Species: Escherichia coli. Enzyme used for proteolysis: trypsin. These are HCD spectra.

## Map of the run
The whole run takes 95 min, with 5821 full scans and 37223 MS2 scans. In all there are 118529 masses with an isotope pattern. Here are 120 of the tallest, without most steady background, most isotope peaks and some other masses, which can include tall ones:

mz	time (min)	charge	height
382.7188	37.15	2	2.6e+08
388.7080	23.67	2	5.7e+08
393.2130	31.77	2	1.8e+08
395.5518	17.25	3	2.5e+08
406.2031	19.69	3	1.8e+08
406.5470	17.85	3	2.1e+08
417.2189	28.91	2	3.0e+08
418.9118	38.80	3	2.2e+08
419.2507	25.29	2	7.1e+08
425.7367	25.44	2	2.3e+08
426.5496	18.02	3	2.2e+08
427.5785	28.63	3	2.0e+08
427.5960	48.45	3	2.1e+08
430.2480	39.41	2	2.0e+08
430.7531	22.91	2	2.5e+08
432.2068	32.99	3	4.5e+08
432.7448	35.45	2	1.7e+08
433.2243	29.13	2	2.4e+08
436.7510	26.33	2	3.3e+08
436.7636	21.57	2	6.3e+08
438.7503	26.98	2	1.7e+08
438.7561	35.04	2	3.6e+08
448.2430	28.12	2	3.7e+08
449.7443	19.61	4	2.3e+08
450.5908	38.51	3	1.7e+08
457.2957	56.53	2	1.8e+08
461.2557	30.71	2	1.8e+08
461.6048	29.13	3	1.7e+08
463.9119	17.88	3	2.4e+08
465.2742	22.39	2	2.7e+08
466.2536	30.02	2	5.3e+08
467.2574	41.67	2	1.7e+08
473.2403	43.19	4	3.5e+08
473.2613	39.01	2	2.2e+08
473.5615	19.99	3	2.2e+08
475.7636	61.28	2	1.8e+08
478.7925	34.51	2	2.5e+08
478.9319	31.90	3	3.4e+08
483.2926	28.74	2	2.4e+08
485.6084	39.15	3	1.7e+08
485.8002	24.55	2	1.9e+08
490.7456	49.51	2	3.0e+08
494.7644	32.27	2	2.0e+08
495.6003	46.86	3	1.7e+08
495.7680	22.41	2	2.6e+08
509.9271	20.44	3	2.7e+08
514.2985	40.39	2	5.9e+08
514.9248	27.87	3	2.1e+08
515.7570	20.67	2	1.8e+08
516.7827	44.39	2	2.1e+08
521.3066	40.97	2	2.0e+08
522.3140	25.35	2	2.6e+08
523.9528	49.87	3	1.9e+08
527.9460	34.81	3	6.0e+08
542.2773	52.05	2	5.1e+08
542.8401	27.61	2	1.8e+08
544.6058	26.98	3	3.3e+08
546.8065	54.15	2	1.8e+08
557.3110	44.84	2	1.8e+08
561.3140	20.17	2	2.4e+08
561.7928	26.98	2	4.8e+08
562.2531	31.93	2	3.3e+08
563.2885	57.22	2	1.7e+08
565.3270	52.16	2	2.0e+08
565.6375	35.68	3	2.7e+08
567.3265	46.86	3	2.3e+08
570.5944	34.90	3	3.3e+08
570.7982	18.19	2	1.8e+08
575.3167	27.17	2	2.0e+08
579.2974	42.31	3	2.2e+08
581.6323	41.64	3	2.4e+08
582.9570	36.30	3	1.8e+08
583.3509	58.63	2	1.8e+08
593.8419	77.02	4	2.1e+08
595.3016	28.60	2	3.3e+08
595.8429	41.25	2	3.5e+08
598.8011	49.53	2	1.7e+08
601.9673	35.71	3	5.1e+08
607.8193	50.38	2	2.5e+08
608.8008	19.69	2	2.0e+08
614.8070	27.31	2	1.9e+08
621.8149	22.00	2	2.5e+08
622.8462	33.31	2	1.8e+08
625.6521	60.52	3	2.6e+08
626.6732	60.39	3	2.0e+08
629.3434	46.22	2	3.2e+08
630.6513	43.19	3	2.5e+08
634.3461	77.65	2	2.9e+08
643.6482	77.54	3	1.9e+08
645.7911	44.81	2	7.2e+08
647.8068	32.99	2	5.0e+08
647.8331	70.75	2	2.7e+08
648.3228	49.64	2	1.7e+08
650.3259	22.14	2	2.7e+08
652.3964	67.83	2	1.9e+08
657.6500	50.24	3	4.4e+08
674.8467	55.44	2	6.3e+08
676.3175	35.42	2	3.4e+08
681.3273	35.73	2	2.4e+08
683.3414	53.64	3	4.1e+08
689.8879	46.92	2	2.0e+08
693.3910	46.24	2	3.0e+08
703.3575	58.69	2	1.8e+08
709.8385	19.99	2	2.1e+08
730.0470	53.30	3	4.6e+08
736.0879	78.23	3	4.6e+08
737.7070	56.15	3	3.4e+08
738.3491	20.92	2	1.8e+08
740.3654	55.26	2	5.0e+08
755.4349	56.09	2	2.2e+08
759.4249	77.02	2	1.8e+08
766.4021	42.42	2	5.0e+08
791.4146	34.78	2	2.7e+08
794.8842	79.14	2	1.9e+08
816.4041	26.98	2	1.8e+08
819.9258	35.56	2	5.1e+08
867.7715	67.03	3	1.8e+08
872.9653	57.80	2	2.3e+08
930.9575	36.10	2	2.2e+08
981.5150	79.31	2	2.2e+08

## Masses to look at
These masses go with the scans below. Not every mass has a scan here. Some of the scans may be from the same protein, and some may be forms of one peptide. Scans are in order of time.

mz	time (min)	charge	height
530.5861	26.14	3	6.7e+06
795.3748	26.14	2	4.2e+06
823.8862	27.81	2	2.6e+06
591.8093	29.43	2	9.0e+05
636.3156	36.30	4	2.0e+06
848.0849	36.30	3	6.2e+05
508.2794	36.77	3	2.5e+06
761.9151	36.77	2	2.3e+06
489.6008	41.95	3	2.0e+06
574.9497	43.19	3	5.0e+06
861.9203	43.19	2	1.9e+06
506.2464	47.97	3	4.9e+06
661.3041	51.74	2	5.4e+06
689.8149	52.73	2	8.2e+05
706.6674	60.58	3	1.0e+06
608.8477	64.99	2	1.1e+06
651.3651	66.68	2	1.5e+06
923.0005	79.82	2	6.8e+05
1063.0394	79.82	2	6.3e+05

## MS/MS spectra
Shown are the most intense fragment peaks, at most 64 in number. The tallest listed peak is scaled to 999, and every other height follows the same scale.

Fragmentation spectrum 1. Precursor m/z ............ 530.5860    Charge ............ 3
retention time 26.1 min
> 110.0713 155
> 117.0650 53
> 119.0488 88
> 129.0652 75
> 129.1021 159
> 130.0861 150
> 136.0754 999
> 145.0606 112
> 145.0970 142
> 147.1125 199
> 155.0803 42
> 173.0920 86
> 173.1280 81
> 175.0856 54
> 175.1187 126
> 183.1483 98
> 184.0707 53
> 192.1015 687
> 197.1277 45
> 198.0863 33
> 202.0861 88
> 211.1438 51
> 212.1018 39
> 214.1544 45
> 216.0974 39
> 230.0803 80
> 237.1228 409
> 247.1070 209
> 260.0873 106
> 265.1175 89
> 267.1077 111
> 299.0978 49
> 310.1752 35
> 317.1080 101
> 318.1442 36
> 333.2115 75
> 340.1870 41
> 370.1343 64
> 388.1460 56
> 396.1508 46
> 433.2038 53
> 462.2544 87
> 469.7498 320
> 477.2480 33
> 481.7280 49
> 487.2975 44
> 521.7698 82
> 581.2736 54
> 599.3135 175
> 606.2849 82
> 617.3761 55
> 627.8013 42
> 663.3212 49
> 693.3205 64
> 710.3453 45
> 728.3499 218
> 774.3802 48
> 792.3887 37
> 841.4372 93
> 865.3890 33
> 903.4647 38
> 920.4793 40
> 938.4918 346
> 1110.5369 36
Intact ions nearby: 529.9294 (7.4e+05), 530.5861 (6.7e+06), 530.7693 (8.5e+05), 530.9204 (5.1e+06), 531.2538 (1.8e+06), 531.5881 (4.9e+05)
Peptide candidates:
1) YTAGSGDPLEHESVK (prob. 0.99)
Assignments: immonium H 110.0713; internal-GS-CO 117.0650; internal-AG 129.0652; y1-H2O 129.1021; y1-NH3 130.0861; immonium Y 136.0754; internal-GS 145.0606; internal-TA-CO 145.0970; y1 147.1125; internal-TA-H2O 155.0803; internal-TA 173.0920; internal-PL-CO 183.1483; internal-AGS-H2O 198.0863; internal-PL 211.1438; internal-AGS 216.0974; a2 237.1228; b2-H2O 247.1070; internal-SGD 260.0873; b2 265.1175; internal-EH 267.1077; internal-GSGD 317.1080; b3-H2O 318.1442; y3 333.2115; internal-PLE 340.1870; internal-EHE 396.1508; y4 462.2544; y8++ 469.7498; internal-PLEH 477.2480; y5 599.3135; internal-PLEHE 606.2849; y12++ 627.8013; y13++ 663.3212; internal-PLEHES 693.3205; y6-H2O 710.3453; y6 728.3499; y7 841.4372; y8-H2O 920.4793; y8 938.4918; y10 1110.5369

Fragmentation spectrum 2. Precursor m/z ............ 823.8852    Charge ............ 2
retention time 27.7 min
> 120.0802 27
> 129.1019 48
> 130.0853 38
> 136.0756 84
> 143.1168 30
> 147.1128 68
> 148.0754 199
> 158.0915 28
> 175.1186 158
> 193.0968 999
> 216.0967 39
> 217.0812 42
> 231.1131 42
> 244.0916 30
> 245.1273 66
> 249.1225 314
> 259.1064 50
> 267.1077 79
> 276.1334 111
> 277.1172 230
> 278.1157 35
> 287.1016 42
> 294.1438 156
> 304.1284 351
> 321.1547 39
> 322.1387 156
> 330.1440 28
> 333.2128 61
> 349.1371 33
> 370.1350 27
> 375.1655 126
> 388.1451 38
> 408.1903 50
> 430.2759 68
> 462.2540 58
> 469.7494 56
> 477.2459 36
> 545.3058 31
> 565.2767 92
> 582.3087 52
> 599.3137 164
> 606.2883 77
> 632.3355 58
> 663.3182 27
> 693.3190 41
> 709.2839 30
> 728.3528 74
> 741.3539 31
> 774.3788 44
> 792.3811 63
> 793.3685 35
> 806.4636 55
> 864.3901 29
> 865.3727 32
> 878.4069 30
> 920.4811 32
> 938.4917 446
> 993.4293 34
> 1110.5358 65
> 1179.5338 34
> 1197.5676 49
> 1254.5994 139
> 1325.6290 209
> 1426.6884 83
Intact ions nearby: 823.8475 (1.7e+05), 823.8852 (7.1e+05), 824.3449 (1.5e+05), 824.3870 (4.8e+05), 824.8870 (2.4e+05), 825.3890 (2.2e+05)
Compared with scan 1, this peptide measures about 57.02 Da heavier. Shared peaks include scan 1's y3, y4, y5, y6, y8, y8++, y10 and y13++. Shifted by that mass: scan 1's b2 to 322.1387.
Peptide candidates:
1) [Carbamidomethyl]-YTAGSGDPLEHESVK (prob. 0.85)
2) something else (prob. 0.15)
Assignments: y1-H2O 129.1019; y1-NH3 130.0853; immonium Y 136.0756; y1 147.1128; a1 193.0968; internal-AGS 216.0967; internal-ES 217.0812; internal-EH 267.1077; a2 294.1438; b2-H2O 304.1284; b2 322.1387; y3 333.2128; b3-H2O 375.1655; y4 462.2540; y8++ 469.7494; internal-PLEH 477.2459; y5 599.3137; internal-PLEHE 606.2883; y13++ 663.3182; internal-PLEHES 693.3190; b7 709.2839; y6 728.3528; y8-H2O 920.4811; y8 938.4917; y10 1110.5358; y11 1197.5676; y12 1254.5994; y13 1325.6290; y14 1426.6884

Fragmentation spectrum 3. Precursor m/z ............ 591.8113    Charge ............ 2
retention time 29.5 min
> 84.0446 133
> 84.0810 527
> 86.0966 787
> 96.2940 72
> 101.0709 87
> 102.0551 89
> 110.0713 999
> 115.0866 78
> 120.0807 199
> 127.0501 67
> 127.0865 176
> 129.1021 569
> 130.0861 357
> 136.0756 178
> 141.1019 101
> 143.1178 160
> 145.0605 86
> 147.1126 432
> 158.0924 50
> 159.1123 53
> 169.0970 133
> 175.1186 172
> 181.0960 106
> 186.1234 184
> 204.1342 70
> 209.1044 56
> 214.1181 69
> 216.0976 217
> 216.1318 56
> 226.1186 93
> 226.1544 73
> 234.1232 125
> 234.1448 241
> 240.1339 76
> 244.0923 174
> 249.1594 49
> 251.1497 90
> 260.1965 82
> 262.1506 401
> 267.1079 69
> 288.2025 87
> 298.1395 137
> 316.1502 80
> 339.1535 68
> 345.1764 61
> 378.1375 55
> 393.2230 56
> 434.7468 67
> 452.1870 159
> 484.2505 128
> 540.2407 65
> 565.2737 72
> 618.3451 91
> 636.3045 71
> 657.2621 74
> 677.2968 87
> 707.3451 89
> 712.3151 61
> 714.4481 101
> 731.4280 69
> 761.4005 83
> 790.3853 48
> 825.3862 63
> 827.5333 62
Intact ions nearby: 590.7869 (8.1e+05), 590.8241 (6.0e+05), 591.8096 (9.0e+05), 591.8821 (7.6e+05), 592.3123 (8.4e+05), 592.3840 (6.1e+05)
Peptide candidates:
1) [Carbamidomethyl]-DAAHLAALESK (prob. 0.45)
2) D[Carbamidomethyl]AAHLAALESK (prob. 0.15)
3) something else (prob. 0.40)
These differ only in where the modification sits.
Assignments for the leading candidate: immonium E-H2O 84.0446; immonium K-NH3 84.0810; immonium L/I 86.0966; immonium E 102.0551; immonium H 110.0713; y1-H2O 129.1021; y1-NH3 130.0861; a1 145.0605; y1 147.1126; internal-AH 209.1044; a2 216.0976; y2-H2O 216.1318; y2 234.1448; b2 244.0923; internal-HL 251.1497; y3-H2O 345.1764; internal-AAHL 393.2230; y8++ 434.7468; b4 452.1870; b5 565.2737; y6 618.3451; b6 636.3045; b7 707.3451; y7 731.4280

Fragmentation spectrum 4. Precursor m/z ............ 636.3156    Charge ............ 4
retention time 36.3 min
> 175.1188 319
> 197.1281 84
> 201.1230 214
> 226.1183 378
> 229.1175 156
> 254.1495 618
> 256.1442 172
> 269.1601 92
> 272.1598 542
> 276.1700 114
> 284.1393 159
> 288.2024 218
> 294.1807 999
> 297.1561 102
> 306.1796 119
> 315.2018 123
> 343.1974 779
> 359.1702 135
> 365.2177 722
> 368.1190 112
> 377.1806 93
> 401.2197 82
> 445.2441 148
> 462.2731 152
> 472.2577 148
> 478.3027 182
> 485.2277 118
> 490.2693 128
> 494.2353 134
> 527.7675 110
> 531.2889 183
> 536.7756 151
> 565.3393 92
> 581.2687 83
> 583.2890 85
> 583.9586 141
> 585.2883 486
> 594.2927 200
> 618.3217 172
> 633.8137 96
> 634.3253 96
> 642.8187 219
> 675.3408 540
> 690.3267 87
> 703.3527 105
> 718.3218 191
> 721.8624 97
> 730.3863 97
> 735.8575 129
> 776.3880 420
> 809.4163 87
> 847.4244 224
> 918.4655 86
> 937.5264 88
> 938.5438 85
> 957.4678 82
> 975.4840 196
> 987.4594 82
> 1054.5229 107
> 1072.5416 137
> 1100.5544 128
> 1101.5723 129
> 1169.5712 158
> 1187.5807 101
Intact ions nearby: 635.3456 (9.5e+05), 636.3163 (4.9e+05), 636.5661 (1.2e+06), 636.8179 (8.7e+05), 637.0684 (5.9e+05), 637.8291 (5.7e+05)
Peptide candidates:
1) VETHNHPTAISPWPGAATGSGGEIR (prob. 0.99)
Assignments: y1 175.1188; a2 201.1230; internal-PGA 226.1183; b2 229.1175; internal-AIS-H2O 254.1495; internal-PW-CO 256.1442; internal-AIS 272.1598; internal-PW 284.1393; y2 288.2024; internal-PGAA 297.1561; b9-H2O++ 485.2277; b9++ 494.2353; y12-H2O++ 527.7675; y5 531.2889; y12++ 536.7756; b5 581.2687; b11-H2O++ 585.2883; b11++ 594.2927; y6 618.3217; b12-H2O++ 633.8137; b12++ 642.8187; y7 675.3408; b21+++ 690.3267; b6 718.3218; y15++ 721.8624; b13++ 735.8575; y8 776.3880; y9 847.4244; y10 918.4655; y11-H2O 957.4678; y11 975.4840; b9 987.4594; y12-H2O 1054.5229; y12 1072.5416; b10 1100.5544; b11-H2O 1169.5712; b11 1187.5807

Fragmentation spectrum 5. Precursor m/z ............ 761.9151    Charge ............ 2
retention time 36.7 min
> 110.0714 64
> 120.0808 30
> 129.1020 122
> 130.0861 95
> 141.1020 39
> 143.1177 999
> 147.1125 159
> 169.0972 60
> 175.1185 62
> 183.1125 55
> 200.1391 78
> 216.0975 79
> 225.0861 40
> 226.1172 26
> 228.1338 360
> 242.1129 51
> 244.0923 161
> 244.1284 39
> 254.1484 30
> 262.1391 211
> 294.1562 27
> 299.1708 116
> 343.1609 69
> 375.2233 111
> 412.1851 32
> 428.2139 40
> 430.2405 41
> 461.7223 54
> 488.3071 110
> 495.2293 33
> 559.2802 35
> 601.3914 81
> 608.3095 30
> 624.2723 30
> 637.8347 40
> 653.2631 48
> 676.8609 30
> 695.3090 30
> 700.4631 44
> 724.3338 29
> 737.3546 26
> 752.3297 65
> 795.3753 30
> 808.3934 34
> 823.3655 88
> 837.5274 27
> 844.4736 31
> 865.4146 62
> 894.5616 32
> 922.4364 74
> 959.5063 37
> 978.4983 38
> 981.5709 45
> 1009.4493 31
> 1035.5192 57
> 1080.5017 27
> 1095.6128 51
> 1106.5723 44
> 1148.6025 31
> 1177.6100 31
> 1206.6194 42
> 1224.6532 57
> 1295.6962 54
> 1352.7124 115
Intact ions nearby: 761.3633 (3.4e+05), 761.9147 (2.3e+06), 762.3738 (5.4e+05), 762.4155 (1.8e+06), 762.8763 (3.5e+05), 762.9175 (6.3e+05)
Peptide candidates:
1) [Carbamidomethyl]-IGAENSGHVILLDK (prob. 0.85)
2) something else (prob. 0.15)
Assignments: immonium H 110.0714; y1-H2O 129.1020; y1-NH3 130.0861; a1 143.1177; y1 147.1125; a2 200.1391; internal-EN-CO 216.0975; b2 228.1338; internal-EN 244.0923; y2-H2O 244.1284; y2 262.1391; internal-GHV 294.1562; b3 299.1708; y3 375.2233; b8++ 412.1851; b4 428.2139; b9++ 461.7223; y4 488.3071; y5 601.3914; y13++ 676.8609; y6 700.4631; a8 795.3753; b8 823.3655; b9 922.4364; y9 981.5709; b10 1035.5192; y10 1095.6128; b11 1148.6025; y11 1224.6532; y12 1295.6962; y13 1352.7124

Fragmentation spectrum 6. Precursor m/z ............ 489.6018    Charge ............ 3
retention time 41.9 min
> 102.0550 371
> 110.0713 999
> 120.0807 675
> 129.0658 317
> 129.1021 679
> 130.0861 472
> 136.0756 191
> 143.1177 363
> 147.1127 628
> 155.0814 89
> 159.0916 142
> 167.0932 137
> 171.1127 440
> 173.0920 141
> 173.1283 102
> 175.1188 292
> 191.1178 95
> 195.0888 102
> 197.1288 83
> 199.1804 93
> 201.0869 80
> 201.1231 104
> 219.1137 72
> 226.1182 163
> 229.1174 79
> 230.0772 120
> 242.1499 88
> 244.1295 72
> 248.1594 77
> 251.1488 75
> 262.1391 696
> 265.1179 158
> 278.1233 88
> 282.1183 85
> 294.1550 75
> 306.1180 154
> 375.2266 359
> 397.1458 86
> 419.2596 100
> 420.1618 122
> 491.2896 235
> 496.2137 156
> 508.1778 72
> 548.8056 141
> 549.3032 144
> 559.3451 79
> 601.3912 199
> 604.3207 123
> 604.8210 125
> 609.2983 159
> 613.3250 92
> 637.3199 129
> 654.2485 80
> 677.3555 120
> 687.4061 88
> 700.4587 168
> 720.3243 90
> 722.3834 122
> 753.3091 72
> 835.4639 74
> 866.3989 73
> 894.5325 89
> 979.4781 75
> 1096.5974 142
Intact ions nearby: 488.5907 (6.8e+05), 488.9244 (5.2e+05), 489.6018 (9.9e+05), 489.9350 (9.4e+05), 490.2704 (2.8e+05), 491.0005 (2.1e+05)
Relative to scan 5, this peptide measures about 56.03 Da lighter. Recurring here: that scan's y1, y2, y3, y5 and y6. Moved by the same mass: scan 5's b9 to 866.3989, b10 to 979.4781.
Peptide candidates:
1) IGAEN[Deamidated]SGHVILLDK (prob. 0.99)
Assignments: immonium E 102.0550; immonium H 110.0713; internal-GA 129.0658; y1-H2O 129.1021; y1-NH3 130.0861; a2 143.1177; y1 147.1127; internal-GH-CO 167.0932; b2 171.1127; internal-AE-CO 173.0920; internal-GH 195.0888; internal-AE 201.0869; internal-LD-CO 201.1231; internal-LD 229.1174; b3 242.1499; y2-H2O 244.1295; y2 262.1391; internal-SGH 282.1183; internal-GHV 294.1550; y3 375.2266; internal-N[Deamidated]SGH 397.1458; y7++ 419.2596; y9++ 491.2896; y10++ 548.8056; y10++ isotope 549.3032; y5 601.3912; y11-H2O++ 604.3207; y11-H2O++ isotope 604.8210; y11++ 613.3250; y13++ 677.3555; y6 700.4587; b9 866.3989; y8 894.5325; b10 979.4781; y10 1096.5974

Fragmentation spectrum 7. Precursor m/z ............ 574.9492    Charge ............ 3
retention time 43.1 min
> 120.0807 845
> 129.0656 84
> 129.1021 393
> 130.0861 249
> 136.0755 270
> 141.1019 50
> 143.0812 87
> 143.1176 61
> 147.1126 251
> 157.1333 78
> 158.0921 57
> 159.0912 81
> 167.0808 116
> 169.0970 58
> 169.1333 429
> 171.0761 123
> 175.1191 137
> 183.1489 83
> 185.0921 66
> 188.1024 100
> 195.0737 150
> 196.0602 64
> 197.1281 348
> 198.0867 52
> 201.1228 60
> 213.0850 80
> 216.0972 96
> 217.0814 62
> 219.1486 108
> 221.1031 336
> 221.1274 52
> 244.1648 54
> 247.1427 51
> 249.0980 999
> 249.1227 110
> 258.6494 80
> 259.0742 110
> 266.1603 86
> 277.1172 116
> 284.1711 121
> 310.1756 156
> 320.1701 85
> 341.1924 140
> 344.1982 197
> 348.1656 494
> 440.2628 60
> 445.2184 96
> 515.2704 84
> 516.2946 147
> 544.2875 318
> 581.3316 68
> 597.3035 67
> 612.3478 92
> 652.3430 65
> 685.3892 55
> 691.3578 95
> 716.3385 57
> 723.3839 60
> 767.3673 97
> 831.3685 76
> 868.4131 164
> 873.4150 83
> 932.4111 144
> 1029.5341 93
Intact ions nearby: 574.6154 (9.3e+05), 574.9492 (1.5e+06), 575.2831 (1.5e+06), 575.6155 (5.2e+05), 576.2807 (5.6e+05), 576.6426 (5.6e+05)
Peptide candidates:
1) NTFETTPDHVLSAYK (prob. 0.90)
Assignments: immonium F 120.0807; y1-H2O 129.1021; y1-NH3 130.0861; immonium Y 136.0755; y1 147.1126; a2 188.1024; b2-H2O 198.0867; b2 216.0972; y2 310.1756; y9++ 515.2704; y5 581.3316; y9 1029.5341

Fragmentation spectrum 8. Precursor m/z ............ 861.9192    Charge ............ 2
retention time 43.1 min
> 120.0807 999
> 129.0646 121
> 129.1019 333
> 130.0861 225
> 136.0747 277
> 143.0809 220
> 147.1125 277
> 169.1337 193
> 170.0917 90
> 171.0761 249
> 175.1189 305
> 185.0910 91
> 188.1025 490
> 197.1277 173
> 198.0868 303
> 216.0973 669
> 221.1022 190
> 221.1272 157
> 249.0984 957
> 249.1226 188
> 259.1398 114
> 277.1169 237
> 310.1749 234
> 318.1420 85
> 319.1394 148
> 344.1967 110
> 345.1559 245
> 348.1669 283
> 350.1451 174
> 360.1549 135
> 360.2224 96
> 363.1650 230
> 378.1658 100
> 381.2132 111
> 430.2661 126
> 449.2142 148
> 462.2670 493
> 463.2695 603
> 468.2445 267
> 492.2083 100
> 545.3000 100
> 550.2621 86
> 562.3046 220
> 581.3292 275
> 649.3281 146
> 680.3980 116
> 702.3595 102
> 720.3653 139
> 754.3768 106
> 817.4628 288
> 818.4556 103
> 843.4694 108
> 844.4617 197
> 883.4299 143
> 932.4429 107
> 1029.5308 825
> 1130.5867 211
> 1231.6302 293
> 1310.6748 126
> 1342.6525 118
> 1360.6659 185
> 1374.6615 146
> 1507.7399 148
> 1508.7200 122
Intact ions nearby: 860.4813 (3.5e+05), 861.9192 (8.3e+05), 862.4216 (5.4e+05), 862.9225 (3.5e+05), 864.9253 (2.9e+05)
The same neutral mass as scan 7, at another charge and at about the same time. Shared peaks include that scan's b2, y1, y2, y5 and y9.
Peptide candidates:
1) NTFETTPDHVLSAYK (prob. 0.99)
Assignments: immonium F 120.0807; y1-H2O 129.1019; y1-NH3 130.0861; immonium Y 136.0747; y1 147.1125; a2 188.1025; b2-H2O 198.0868; b2 216.0973; internal-TF-CO 221.1272; internal-TF 249.1226; internal-FE 277.1169; y2 310.1749; b3-H2O 345.1559; internal-PDH 350.1451; internal-TFE-H2O 360.1549; b3 363.1650; internal-TFE 378.1658; y3 381.2132; internal-PDHV 449.2142; y4 468.2445; b4 492.2083; y5 581.3292; internal-PDHVLS 649.3281; y6 680.3980; y13++ 754.3768; y7 817.4628; y9 1029.5308; y10 1130.5867; y11 1231.6302; y12 1360.6659; y13 1507.7399

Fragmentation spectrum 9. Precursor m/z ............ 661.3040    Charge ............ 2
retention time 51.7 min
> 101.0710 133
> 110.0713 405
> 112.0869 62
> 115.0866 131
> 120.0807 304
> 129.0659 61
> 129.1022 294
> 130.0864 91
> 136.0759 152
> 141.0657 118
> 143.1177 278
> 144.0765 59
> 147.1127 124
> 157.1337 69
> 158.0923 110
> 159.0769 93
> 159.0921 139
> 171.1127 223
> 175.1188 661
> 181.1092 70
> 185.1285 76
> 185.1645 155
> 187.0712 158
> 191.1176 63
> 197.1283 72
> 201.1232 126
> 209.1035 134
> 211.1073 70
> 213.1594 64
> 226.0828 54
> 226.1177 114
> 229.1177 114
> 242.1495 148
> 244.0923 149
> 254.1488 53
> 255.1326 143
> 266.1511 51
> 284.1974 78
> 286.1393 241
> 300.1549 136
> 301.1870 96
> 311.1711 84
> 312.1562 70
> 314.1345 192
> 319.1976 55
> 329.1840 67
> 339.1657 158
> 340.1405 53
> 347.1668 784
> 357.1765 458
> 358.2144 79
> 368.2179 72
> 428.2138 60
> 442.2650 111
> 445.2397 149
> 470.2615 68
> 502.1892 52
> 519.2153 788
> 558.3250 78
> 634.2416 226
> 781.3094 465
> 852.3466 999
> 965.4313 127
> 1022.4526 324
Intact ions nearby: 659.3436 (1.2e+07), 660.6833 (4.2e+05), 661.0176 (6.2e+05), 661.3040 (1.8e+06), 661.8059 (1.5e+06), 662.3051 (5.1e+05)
Peptide candidates:
1) ADLGIAFDGDGDR (prob. 0.99)
Assignments: immonium R-NH3 112.0869; immonium F 120.0807; internal-LG-CO 143.1177; internal-IA-CO 157.1337; y1-NH3 158.0923; a2 159.0769; internal-LG 171.1127; y1 175.1188; internal-IA 185.1285; b2 187.0712; internal-DL-CO 201.1232; internal-DL 229.1177; internal-GIA 242.1495; internal-LGI 284.1974; internal-DLG 286.1393; b3 300.1549; a4 329.1840; b4-H2O 339.1657; y3 347.1668; b4 357.1765; a5 442.2650; b5 470.2615; y5-NH3 502.1892; y5 519.2153; y6 634.2416; y7 781.3094; y8 852.3466; y9 965.4313; y10 1022.4526

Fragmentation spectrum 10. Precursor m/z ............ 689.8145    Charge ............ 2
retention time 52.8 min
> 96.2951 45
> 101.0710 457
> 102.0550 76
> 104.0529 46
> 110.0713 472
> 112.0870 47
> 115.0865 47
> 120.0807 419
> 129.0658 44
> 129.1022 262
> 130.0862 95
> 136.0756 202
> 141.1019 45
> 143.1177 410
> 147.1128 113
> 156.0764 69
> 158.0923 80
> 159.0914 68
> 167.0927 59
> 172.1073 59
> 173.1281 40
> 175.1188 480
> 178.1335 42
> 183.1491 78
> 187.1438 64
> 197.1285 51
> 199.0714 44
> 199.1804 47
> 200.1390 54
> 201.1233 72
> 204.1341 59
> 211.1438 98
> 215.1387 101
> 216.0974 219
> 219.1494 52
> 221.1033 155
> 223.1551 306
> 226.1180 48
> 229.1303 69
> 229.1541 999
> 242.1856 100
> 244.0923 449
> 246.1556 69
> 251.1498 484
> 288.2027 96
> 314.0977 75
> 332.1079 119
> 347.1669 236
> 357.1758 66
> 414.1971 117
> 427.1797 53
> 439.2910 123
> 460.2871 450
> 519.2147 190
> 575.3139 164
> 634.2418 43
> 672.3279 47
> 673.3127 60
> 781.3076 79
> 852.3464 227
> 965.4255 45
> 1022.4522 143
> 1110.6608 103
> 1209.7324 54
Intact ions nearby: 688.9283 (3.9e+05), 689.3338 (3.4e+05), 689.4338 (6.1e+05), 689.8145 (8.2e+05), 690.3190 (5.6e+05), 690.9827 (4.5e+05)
Relative to scan 9, the neutral mass is about 57.02 Da heavier. Recurring here: that scan's y1, y3, y5, y6, y7, y8, y9 and y10. Shifted by that mass: scan 9's b2 to 244.0923, b3 to 357.1758, b4 to 414.1971.
Peptide candidates:
1) [Carbamidomethyl]-ADLGIAFDGDGDR (prob. 0.80)
2) something else (prob. 0.20)
Assignments: a1 101.0710; immonium R-NH3 112.0870; immonium F 120.0807; b1 129.0658; y1-NH3 158.0923; y1 175.1188; a2 216.0974; b2 244.0923; y3 347.1669; b3 357.1758; b4 414.1971; y5 519.2147; y6 634.2418; y7 781.3076; y8 852.3464; y9 965.4255; y10 1022.4522

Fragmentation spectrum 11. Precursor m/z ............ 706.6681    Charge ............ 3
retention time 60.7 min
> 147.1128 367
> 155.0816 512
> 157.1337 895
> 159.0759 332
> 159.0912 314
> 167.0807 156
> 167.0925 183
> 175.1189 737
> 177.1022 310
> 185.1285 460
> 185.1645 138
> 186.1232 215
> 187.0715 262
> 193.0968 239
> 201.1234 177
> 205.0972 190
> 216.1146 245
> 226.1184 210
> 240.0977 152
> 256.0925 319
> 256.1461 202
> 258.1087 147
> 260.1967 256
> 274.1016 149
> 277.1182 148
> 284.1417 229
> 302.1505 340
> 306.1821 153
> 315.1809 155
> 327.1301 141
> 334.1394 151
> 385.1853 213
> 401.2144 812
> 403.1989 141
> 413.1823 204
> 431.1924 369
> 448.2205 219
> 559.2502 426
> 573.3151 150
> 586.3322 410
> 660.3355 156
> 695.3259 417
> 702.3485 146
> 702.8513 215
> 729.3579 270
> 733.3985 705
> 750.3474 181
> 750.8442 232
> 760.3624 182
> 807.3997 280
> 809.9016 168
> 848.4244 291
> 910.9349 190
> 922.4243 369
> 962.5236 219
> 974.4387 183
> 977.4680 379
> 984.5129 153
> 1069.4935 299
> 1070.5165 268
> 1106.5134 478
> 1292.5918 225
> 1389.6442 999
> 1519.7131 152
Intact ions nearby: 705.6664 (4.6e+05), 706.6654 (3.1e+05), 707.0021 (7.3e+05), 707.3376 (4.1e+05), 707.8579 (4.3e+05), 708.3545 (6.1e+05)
Peptide candidates:
1) [Carbamidomethyl]-IPGFEQPWEEDFGKPER (prob. 0.85)
2) something else (prob. 0.15)
Assignments: immonium W 159.0912; y1 175.1189; internal-PGF 302.1505; internal-GFE 334.1394; y3 401.2144; internal-PWE 413.1823; internal-PGFE 431.1924; internal-DFGK 448.2205; internal-PGFEQ 559.2502; y5 586.3322; y11++ 695.3259; b6 729.3579; y6 733.3985; y12-H2O++ 750.3474; y12-NH3++ 750.8442; y7 848.4244; y16++ 974.4387; y8 977.4680; y9 1106.5134; y10 1292.5918; y11 1389.6442

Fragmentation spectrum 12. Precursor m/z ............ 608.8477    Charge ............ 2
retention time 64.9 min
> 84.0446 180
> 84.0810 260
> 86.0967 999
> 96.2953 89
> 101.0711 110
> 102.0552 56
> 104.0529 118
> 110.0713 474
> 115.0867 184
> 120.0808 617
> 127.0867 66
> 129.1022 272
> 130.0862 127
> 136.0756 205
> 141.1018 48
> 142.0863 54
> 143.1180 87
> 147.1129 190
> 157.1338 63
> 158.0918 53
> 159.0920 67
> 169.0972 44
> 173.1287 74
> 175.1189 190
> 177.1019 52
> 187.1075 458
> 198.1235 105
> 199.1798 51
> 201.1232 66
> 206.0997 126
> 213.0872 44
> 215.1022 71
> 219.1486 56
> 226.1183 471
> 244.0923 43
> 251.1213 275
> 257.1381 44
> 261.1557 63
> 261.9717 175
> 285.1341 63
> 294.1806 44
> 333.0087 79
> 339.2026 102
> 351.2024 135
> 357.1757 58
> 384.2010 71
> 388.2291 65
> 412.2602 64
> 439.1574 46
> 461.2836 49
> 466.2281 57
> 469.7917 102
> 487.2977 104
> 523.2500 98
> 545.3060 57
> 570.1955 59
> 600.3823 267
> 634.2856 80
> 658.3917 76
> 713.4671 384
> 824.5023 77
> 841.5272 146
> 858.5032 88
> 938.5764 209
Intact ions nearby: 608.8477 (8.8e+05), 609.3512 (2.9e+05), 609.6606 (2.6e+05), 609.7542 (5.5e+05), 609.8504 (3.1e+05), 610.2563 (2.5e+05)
Peptide candidates:
1) MFPQILVNVR (prob. 0.99)
Assignments: immonium Q-NH3 84.0446; immonium L/I 86.0967; immonium Q 101.0711; immonium M 104.0529; immonium F 120.0808; y1-NH3 158.0918; y1 175.1189; a2 251.1213; internal-PQI 339.2026; y3 388.2291; y8-NH3++ 461.2836; y8++ 469.7917; y4 487.2977; y5 600.3823; y6 713.4671; y7-NH3 824.5023; y7 841.5272; y8 938.5764

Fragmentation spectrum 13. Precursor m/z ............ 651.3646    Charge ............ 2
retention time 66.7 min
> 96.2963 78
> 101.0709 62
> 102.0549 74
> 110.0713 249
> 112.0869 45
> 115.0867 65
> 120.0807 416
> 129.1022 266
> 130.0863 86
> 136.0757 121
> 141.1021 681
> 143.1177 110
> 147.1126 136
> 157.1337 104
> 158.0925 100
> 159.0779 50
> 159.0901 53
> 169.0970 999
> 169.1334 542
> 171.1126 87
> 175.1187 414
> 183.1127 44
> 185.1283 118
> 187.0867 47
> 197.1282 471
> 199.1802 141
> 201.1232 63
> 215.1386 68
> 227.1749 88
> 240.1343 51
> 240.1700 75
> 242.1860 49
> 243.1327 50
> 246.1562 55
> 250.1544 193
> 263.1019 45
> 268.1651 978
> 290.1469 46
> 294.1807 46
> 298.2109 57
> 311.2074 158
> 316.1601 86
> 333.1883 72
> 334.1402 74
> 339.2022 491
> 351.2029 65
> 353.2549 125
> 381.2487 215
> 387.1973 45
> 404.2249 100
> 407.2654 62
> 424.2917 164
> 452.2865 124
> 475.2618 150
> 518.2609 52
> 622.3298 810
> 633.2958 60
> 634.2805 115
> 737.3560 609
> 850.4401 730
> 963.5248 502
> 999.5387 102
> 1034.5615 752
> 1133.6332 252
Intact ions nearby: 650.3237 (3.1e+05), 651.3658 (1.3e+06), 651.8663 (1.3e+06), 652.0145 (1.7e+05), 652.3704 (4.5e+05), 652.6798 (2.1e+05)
Peptide candidates:
1) APVALLDFAASAR (prob. 0.99)
Assignments: immonium R-NH3 112.0869; immonium F 120.0807; a2 141.1021; internal-VA-CO 143.1177; internal-AL-CO 157.1337; y1-NH3 158.0925; internal-AS 159.0779; b2 169.0970; internal-PV-CO 169.1334; internal-VA 171.1126; y1 175.1187; internal-AL 185.1283; internal-PV 197.1282; internal-LL-CO 199.1802; internal-LL 227.1749; a3 240.1700; y2 246.1562; b3-H2O 250.1544; internal-DF 263.1019; b3 268.1651; internal-FAA 290.1469; internal-ALL 298.2109; a4 311.2074; y3-NH3 316.1601; y3 333.1883; internal-DFA 334.1402; b4 339.2022; internal-PVAL 381.2487; y4-NH3 387.1973; y4 404.2249; a5 424.2917; b5 452.2865; y5 475.2618; y6 622.3298; y7 737.3560; y8 850.4401; y9 963.5248; y10 1034.5615; y11 1133.6332

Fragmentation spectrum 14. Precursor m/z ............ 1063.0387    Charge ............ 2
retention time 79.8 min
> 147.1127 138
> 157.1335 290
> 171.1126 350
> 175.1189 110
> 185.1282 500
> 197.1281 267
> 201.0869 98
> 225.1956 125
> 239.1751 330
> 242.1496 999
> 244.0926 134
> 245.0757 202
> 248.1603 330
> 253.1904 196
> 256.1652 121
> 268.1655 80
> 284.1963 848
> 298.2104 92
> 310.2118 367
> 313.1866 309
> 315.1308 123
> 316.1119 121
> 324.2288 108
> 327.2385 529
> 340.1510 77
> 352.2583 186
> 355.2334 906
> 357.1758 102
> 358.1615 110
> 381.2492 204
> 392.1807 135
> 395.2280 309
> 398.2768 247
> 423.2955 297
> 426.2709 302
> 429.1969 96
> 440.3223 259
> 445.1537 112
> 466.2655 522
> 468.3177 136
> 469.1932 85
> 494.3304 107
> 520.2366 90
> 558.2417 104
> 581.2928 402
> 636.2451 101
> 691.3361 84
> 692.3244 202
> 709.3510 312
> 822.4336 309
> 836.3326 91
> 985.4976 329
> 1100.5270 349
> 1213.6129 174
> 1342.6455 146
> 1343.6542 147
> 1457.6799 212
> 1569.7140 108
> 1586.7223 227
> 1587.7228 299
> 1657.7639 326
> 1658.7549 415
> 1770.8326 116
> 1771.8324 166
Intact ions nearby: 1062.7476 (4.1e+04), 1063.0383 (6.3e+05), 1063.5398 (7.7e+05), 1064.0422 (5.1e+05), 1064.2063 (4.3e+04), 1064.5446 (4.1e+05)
Peptide candidates:
1) LGLALAEDEIDYLQDAFTK (prob. 0.99)
Assignments: y1 147.1127; internal-LA-CO 157.1335; b2 171.1126; internal-LA 185.1282; internal-AE 201.0869; internal-LQ 242.1496; internal-QD 244.0926; internal-ED 245.0757; y2 248.1603; internal-ALA 256.1652; b3 284.1963; internal-LAL 298.2104; internal-QDA 315.1308; internal-AED 316.1119; a4 327.2385; internal-DEI-H2O 340.1510; b4 355.2334; internal-LQD 357.1758; internal-DEI 358.1615; internal-IDY 392.1807; y3 395.2280; internal-LAED 429.1969; a5 440.3223; internal-AEDE 445.1537; y4 466.2655; b5 468.3177; internal-DYLQ 520.2366; y5 581.2928; y6-H2O 691.3361; y6-NH3 692.3244; y6 709.3510; y7 822.4336; y8 985.4976; y9 1100.5270; y10 1213.6129; y11 1342.6455; y11 isotope 1343.6542; y12 1457.6799; y13 1586.7223; y13 isotope 1587.7228; y14 1657.7639; y14 isotope 1658.7549; y15 1770.8326; y15 isotope 1771.8324

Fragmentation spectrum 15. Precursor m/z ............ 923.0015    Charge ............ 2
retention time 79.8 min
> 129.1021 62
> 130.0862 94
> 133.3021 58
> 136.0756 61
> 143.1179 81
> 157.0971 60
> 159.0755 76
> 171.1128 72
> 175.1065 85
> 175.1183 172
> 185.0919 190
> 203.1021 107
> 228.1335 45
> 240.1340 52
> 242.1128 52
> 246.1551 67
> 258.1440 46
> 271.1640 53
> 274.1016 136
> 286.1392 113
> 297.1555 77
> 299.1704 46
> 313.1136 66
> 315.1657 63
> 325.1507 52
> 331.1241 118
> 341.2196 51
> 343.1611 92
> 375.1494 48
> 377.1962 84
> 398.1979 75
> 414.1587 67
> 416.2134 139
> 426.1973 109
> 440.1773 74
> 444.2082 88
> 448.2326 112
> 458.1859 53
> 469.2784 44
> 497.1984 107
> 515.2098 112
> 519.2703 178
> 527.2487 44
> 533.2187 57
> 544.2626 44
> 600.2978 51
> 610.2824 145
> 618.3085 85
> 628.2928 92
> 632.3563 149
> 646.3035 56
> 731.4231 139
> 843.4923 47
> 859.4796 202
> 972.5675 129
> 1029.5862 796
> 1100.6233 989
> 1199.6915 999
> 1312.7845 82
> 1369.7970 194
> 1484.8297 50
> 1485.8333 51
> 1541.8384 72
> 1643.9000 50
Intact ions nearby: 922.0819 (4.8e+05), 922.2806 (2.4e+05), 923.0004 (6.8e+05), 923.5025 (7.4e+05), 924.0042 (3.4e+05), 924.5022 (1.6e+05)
Peptide candidates:
1) TTTGDGIVAGLQVLAAMAR (prob. 0.99)
Assignments: internal-GI-CO 143.1179; internal-TG 159.0755; internal-GI 171.1128; a2 175.1065; y1 175.1183; b2-H2O 185.0919; b2 203.1021; internal-QV 228.1335; y2 246.1551; internal-TGD 274.1016; b3-H2O 286.1392; internal-GLQ 299.1704; internal-TGDG 331.1241; internal-LQV 341.2196; b4-H2O 343.1611; internal-TTGD 375.1494; y3 377.1962; y4 448.2326; b5-H2O 458.1859; b6-H2O 515.2098; y5 519.2703; b6 533.2187; a7 618.3085; b7-H2O 628.2928; y6 632.3563; b7 646.3035; y7 731.4231; y8 859.4796; y9 972.5675; y10 1029.5862; y11 1100.6233; y12 1199.6915; y13 1312.7845; y14 1369.7970; y15 1484.8297; y15 isotope 1485.8333; y16 1541.8384

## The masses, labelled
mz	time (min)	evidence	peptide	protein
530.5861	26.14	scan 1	YTAGSGDPLEHESVK	glmM
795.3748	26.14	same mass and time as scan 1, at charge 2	YTAGSGDPLEHESVK	glmM
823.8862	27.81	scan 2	[Carbamidomethyl]-YTAGSGDPLEHESVK	glmM
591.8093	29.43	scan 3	[Carbamidomethyl]-DAAHLAALESK (only a guess)	purL, if the peptide is right
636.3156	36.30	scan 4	VETHNHPTAISPWPGAATGSGGEIR	purL
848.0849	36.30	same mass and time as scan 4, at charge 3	VETHNHPTAISPWPGAATGSGGEIR	purL
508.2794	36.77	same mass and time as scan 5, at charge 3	[Carbamidomethyl]-IGAENSGHVILLDK	glmM
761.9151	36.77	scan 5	[Carbamidomethyl]-IGAENSGHVILLDK	glmM
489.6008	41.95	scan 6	IGAEN[Deamidated]SGHVILLDK	glmM
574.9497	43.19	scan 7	NTFETTPDHVLSAYK	purL
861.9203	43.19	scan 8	NTFETTPDHVLSAYK	purL
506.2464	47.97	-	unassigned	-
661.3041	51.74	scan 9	ADLGIAFDGDGDR	glmM
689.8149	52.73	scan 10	[Carbamidomethyl]-ADLGIAFDGDGDR (uncertain)	glmM, if the peptide is right
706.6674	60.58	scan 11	[Carbamidomethyl]-IPGFEQPWEEDFGKPER	purL
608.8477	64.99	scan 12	MFPQILVNVR	glmM
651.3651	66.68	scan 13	APVALLDFAASAR	purL
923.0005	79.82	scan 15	TTTGDGIVAGLQVLAAMAR	glmM
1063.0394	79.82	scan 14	LGLALAEDEIDYLQDAFTK	purL

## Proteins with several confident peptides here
- Scans 1, 2, 5, 6, 9, 12 and 15: 5 peptides of Phosphoglucosamine mutase (glmM, Q8X9L2). These scans cover residues 234-246, 322-354 and 368-392 of its 445 residues. Scan 10 may belong here too.
- Scans 4, 7, 8, 11, 13 and 14: 5 peptides of Phosphoribosylformylglycinamidine synthase (purL, Q8XA46). These scans cover residues 178-196, 243-257, 293-317, 342-358 and 701-713 of its 1295 residues. Scan 3 may belong here too.